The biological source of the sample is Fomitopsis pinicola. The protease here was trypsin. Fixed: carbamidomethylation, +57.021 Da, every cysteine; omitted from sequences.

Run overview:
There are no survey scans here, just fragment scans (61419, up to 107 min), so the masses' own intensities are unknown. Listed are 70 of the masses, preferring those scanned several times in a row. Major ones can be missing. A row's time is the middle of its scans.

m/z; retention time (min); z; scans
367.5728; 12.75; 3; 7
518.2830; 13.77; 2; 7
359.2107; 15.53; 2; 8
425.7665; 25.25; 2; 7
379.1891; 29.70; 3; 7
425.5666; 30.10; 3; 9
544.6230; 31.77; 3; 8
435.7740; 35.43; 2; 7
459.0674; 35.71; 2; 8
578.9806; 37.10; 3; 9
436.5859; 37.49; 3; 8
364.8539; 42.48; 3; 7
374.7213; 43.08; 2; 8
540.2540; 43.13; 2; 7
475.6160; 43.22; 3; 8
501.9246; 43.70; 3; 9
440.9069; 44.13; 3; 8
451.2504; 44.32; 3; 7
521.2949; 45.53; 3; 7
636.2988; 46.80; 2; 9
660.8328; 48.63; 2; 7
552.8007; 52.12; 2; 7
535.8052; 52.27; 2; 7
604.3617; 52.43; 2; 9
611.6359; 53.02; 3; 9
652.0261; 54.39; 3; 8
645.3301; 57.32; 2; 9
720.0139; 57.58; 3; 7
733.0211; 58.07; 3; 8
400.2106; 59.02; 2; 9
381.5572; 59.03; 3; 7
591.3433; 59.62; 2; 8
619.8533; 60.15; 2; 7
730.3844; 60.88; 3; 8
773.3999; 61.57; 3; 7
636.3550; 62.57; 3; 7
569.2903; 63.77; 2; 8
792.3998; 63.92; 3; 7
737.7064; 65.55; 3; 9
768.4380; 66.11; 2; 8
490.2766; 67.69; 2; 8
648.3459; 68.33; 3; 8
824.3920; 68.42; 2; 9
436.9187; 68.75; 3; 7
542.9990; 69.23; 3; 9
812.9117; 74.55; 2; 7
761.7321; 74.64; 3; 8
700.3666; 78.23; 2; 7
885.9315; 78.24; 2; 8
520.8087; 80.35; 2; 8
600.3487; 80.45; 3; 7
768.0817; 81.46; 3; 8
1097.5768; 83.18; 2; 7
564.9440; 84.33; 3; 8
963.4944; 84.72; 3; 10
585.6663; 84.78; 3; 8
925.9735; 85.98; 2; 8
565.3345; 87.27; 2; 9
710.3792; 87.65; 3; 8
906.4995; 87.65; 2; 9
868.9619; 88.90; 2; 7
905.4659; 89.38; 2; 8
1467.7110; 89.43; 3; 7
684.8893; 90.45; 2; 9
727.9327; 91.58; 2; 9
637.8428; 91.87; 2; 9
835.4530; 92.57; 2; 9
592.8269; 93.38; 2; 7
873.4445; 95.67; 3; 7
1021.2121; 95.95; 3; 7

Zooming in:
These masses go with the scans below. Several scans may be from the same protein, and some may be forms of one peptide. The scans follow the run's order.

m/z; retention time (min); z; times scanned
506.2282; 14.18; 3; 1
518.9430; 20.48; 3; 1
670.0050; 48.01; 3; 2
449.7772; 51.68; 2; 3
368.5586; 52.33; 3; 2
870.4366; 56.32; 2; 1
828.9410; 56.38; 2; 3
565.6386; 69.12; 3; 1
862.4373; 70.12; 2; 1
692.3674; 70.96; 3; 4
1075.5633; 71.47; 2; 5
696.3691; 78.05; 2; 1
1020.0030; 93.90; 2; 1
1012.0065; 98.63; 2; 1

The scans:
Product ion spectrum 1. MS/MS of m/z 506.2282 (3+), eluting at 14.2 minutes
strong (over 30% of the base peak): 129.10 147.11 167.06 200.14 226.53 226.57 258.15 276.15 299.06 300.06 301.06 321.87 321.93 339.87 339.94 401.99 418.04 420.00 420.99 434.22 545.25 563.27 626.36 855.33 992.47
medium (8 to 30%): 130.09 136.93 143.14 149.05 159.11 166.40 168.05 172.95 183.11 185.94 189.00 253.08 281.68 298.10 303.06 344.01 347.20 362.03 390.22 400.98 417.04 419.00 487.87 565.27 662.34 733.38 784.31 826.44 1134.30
Peptide: NICHGSDAVESAEK
Estimated probability: 0.99
From: Nucleoside diphosphate kinase (FOMPIDRAFT_1021070, S8ESH9, Fomitopsis schrenkii)
Ions assigned: 129.10 is y1-H2O; 130.09 is y1-NH3; 147.11 is y1; 200.14 is a2; 258.15 is y2-H2O; 276.15 is y2; 347.20 is y3; 434.22 is y4; 545.25 is y5-H2O; 563.27 is y5; 565.27 is y11++; 662.34 is y6; 733.38 is y7; 784.31 is b7; 855.33 is b8; 992.47 is y10

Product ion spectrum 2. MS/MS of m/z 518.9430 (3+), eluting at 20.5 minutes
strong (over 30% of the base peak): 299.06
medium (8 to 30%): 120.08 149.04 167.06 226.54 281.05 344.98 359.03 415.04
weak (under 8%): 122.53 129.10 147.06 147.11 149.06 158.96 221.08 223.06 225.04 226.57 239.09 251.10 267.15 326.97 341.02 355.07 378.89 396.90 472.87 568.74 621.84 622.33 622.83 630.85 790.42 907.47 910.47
Peptide: FFQTQIEKEKEK
Estimated probability: 0.70
From: V-type proton ATPase subunit a (FOMPIDRAFT_161737, S8E5Y5, Fomitopsis schrenkii), if the peptide is right
Ions assigned: 120.08 is imm(F); 129.10 is y1-H2O; 147.11 is y1; 267.15 is y4++; 621.84 is y10-H2O++; 622.33 is y10-NH3++; 622.83 is y10-NH3++ 13C; 630.85 is y10++; 790.42 is y6

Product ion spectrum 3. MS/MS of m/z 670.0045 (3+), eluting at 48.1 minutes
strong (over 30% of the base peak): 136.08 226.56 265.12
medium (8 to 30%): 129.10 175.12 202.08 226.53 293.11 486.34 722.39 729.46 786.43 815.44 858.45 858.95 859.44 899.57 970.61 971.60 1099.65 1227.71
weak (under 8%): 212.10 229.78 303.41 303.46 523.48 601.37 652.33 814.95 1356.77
Peptide: YESGGASEQEAGIKDLVVR
Estimated probability: 0.99
From: Mannose-6-phosphate isomerase (FOMPIDRAFT_1027596, S8EI95, Fomitopsis schrenkii)
Ions assigned: 136.08 is imm(Y); 175.12 is y1; 202.08 is int. SGG; 265.12 is a2; 293.11 is b2; 486.34 is y4; 601.37 is y5; 722.39 is y13++; 729.46 is y6; 786.43 is y15++; 814.95 is y16++; 858.45 is y17++; 858.95 is y17++ 13C; 899.57 is y8; 970.61 is y9; 1099.65 is y10; 1227.71 is y11; 1356.77 is y12

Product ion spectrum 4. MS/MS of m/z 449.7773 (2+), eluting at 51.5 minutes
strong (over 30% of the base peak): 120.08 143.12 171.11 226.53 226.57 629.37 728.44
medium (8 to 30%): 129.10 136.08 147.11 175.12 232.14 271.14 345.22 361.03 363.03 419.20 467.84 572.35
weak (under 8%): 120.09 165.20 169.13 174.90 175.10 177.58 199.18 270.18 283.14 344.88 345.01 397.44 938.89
Peptide: GLVGNIIGR
Estimated probability: 0.99
From: Nucleoside diphosphate kinase (FOMPIDRAFT_1021070, S8ESH9, Fomitopsis schrenkii)
Ions assigned: 143.12 is a2; 171.11 is b2; 175.12 is y1; 232.14 is y2; 270.18 is b3; 271.14 is int. VGN; 345.22 is y3; 572.35 is y5; 629.37 is y6; 728.44 is y7

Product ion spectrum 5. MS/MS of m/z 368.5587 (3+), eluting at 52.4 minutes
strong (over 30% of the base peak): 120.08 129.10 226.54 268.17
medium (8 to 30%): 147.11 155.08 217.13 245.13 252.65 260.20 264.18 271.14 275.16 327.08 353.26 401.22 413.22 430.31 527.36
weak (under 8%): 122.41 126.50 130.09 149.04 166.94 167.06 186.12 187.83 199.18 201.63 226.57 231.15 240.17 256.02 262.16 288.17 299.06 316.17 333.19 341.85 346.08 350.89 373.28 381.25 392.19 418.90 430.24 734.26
Peptide: GKPFFPGLIK
Estimated probability: 0.99
From: Nucleoside diphosphate kinase (FOMPIDRAFT_1021070, S8ESH9, Fomitopsis schrenkii)
Ions assigned: 120.08 is imm(F); 129.10 is y1-H2O; 130.09 is y1-NH3; 147.11 is y1; 155.08 is int. PG; 186.12 is b2; 217.13 is int. PF-CO; 245.13 is int. PF; 260.20 is y2; 264.18 is y5++; 268.17 is int. PGL; 373.28 is y3; 381.25 is int. PGLI; 392.19 is int. PFF; 413.22 is b4-NH3; 430.24 is b4; 430.31 is y4; 527.36 is y5

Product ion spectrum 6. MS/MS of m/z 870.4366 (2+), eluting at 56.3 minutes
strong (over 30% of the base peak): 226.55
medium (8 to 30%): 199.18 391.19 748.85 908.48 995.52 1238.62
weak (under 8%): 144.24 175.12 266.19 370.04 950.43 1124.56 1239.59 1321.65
Peptide: LIQM[Oxidation]NESYQLLSER
Estimated probability: 0.90
From: V-type proton ATPase subunit a (FOMPIDRAFT_161737, S8E5Y5, Fomitopsis schrenkii)
Ions assigned: 175.12 is y1; 199.18 is a2; 391.19 is y3; 908.48 is y7; 995.52 is y8; 1124.56 is y9

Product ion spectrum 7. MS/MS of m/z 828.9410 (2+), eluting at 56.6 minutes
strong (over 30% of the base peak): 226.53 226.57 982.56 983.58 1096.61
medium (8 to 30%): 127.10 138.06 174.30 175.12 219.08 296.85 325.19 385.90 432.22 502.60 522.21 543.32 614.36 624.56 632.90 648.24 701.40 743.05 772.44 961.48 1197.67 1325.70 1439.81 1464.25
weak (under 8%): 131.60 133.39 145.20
Peptide: AM[Oxidation]LGATNPLASAPGTIR
Estimated probability: 0.99
From: Nucleoside diphosphate kinase (FOMPIDRAFT_1021070, S8ESH9, Fomitopsis schrenkii)
Ions assigned: 175.12 is y1; 219.08 is b2; 325.19 is b4-CH4SO; 543.32 is y5; 614.36 is y6; 701.40 is y7; 772.44 is y8; 982.56 is y10; 1096.61 is y11; 1197.67 is y12; 1325.70 is y14

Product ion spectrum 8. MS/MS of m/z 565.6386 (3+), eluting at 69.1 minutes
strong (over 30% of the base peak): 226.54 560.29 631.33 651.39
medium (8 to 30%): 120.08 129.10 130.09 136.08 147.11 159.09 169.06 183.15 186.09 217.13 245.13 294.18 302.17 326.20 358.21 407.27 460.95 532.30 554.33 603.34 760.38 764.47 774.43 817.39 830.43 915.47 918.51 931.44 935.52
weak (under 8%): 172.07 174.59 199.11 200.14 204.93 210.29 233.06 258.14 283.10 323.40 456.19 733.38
Peptide: FRGAGAAEGNLPFLFK
Estimated probability: 0.99
From: Mannose-6-phosphate isomerase (FOMPIDRAFT_1027596, S8EI95, Fomitopsis schrenkii)
Ions assigned: 120.08 is imm(F); 129.10 is y1-H2O; 130.09 is y1-NH3; 147.11 is y1; 172.07 is int. GN; 186.09 is int. GAG; 245.13 is b5++; 294.18 is y2; 326.20 is y5++; 358.21 is int. LPF; 407.27 is y3; 532.30 is a6; 554.33 is y4; 560.29 is b6; 603.34 is a7; 631.33 is b7; 651.39 is y5; 760.38 is b8; 764.47 is y6; 774.43 is y15++; 817.39 is b9; 918.51 is y8-NH3; 931.44 is b10; 935.52 is y8

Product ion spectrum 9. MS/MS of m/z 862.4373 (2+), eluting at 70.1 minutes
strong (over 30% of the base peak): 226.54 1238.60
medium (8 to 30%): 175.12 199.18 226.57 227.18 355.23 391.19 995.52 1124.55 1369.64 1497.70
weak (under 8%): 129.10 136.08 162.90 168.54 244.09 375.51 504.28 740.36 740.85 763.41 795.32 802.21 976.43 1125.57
Against scan 6, this peptide measures about 16.00 Da lighter. Shared peaks include that scan's y1, y3, y8 and y9.
Peptide: LIQMNESYQLLSER
Estimated probability: 0.99
From: V-type proton ATPase subunit a (FOMPIDRAFT_161737, S8E5Y5, Fomitopsis schrenkii)
Ions assigned: 136.08 is imm(Y); 175.12 is y1; 199.18 is a2; 227.18 is b2; 244.09 is int. NE; 355.23 is b3; 391.19 is y3; 504.28 is y4; 740.36 is y12-H2O++; 740.85 is y12-NH3++; 995.52 is y8; 1124.55 is y9; 1238.60 is y10; 1369.64 is y11; 1497.70 is y12

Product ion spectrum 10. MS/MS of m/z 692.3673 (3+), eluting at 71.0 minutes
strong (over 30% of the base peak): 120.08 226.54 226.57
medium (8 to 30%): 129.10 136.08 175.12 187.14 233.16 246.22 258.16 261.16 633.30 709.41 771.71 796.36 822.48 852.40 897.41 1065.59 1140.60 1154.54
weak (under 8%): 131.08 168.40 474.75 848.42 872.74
Peptide: LRDIPNLVSGLTYGAGDASR
Estimated probability: 0.90
From: Mannose-6-phosphate isomerase (FOMPIDRAFT_1027596, S8EI95, Fomitopsis schrenkii)
Ions assigned: 136.08 is imm(Y); 175.12 is y1; 633.30 is y7; 709.41 is b6; 796.36 is y8; 822.48 is b7; 897.41 is y9; 1065.59 is b10; 1154.54 is y12

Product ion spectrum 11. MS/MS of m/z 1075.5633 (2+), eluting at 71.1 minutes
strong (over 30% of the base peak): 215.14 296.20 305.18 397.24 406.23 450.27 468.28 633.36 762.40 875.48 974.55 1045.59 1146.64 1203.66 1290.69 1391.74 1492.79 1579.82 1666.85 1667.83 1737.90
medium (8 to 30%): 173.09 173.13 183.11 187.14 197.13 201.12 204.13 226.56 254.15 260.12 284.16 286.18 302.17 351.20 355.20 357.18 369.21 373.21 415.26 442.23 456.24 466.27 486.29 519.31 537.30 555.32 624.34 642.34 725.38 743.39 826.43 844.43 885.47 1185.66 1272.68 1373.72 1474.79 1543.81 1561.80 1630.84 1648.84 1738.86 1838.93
Peptide: ALSHVGQAIQTAQHPASFTGK with an M+1 precursor
Estimated probability: 0.40
Alternatives: AVVPSSGASTGGGPTPFRAPAHK with an M+1 precursor (0.10)
Another sequence also explains some of the peaks.
From: Uncharacterized protein (FOMPIDRAFT_1020824, S8DHA0, Fomitopsis schrenkii), if the peptide is right
Ions assigned, taking the likeliest candidate: 204.13 is y2; 254.15 is b3-H2O; 305.18 is y3; 826.43 is y8-H2O; 844.43 is y8

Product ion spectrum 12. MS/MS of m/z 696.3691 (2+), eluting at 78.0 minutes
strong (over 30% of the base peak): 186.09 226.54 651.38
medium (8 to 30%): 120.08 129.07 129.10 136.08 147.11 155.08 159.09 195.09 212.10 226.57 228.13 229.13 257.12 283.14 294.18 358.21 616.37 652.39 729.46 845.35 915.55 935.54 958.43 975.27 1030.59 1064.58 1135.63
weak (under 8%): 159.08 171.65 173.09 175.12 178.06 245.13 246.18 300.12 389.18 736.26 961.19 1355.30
Relative to scan 8, the neutral mass is about 303.17 Da lighter. Shared peaks include that scan's y1, y2, y5 and y8. Moved by the same mass: that scan's b6 to 257.12 (b4 here).
Peptide: GAGAAEGNLPFLFK
Estimated probability: 0.99
From: Mannose-6-phosphate isomerase (FOMPIDRAFT_1027596, S8EI95, Fomitopsis schrenkii)
Ions assigned: 120.08 is imm(F); 129.07 is b2; 129.10 is y1-H2O; 147.11 is y1; 186.09 is b3; 229.13 is a4; 257.12 is b4; 294.18 is y2; 358.21 is int. LPF; 651.38 is y5; 935.54 is y8; 1064.58 is y9; 1135.63 is y10
Probable co-eluting peptide: GHYTEGAELVDSVLDVVRK (3+, m/z 696.36): 195.09 is b2; 616.37 is y5; 729.46 is y6; 845.35 is b8; 958.43 is b9; 1030.59 is y9

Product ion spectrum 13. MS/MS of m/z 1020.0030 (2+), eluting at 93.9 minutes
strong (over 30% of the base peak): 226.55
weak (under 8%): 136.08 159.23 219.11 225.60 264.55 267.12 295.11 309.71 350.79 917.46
Peptide: YMASGPVVAM[Oxidation]VWEGLDAVK
Estimated probability: 0.50
Alternatives: YM[Oxidation]ASGPVVAMVWEGLDAVK (0.05)
Same sequence; the site is what is uncertain.
From: Nucleoside diphosphate kinase (FOMPIDRAFT_1021070, S8ESH9, Fomitopsis schrenkii), if the peptide is right
Ions assigned, taking the likeliest candidate: 136.08 is imm(Y); 267.12 is a2; 295.11 is b2; 917.46 is y8

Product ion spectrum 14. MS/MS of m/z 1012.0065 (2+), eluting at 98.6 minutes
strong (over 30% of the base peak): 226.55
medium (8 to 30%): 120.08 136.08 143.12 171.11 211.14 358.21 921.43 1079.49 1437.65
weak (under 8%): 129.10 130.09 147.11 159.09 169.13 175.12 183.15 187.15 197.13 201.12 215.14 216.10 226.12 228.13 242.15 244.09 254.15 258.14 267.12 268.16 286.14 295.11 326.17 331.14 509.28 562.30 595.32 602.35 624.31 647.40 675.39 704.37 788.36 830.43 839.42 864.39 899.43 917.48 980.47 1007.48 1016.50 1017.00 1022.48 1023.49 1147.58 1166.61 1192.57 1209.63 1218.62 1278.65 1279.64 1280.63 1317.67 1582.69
Peptide: YMASGPVVAMVWEGLDAVK
Estimated probability: 0.90
From: Nucleoside diphosphate kinase (FOMPIDRAFT_1021070, S8ESH9, Fomitopsis schrenkii)
Ions assigned: 129.10 is y1-H2O; 130.09 is y1-NH3; 136.08 is imm(Y); 147.11 is y1; 159.09 is imm(W); 267.12 is a2; 295.11 is b2; 602.35 is y6; 917.48 is y8; 1007.48 is b10; 1147.58 is y10; 1218.62 is y11

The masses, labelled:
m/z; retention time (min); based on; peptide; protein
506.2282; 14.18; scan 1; NICHGSDAVESAEK; Nucleoside diphosphate kinase (S8ESH9)
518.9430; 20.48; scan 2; FFQTQIEKEKEK (uncertain); V-type proton ATPase subunit a (S8E5Y5), if the peptide is right
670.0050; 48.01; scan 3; YESGGASEQEAGIKDLVVR; Mannose-6-phosphate isomerase (S8EI95)
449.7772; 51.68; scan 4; GLVGNIIGR; Nucleoside diphosphate kinase (S8ESH9)
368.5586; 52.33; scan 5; GKPFFPGLIK; Nucleoside diphosphate kinase (S8ESH9)
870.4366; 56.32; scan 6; LIQM[Oxidation]NESYQLLSER; V-type proton ATPase subunit a (S8E5Y5)
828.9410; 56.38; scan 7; AM[Oxidation]LGATNPLASAPGTIR; Nucleoside diphosphate kinase (S8ESH9)
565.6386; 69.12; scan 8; FRGAGAAEGNLPFLFK; Mannose-6-phosphate isomerase (S8EI95)
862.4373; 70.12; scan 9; LIQMNESYQLLSER; V-type proton ATPase subunit a (S8E5Y5)
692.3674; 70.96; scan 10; LRDIPNLVSGLTYGAGDASR; Mannose-6-phosphate isomerase (S8EI95)
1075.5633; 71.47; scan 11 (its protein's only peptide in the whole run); ALSHVGQAIQTAQHPASFTGK with an M+1 precursor (only a guess); Uncharacterized protein (S8DHA0), if the peptide is right (rests on one peptide)
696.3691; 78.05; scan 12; GAGAAEGNLPFLFK; Mannose-6-phosphate isomerase (S8EI95)
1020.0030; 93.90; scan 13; YMASGPVVAM[Oxidation]VWEGLDAVK (uncertain); Nucleoside diphosphate kinase (S8ESH9), if the peptide is right
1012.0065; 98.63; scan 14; YMASGPVVAMVWEGLDAVK; Nucleoside diphosphate kinase (S8ESH9)

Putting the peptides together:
- Scans 1, 4, 5, 7 and 14: 5 peptides of Nucleoside diphosphate kinase (FOMPIDRAFT_1021070, S8ESH9, Fomitopsis schrenkii). These scans cover residues 20-28, 58-86, 90-106 and 116-129 of its 152 residues. Scan 13 may belong here too.
- Scans 3, 8, 10 and 12: 4 peptides of Mannose-6-phosphate isomerase (FOMPIDRAFT_1027596, S8EI95, Fomitopsis schrenkii). These scans cover residues 86-101, 225-243 and 305-324 of its 424 residues.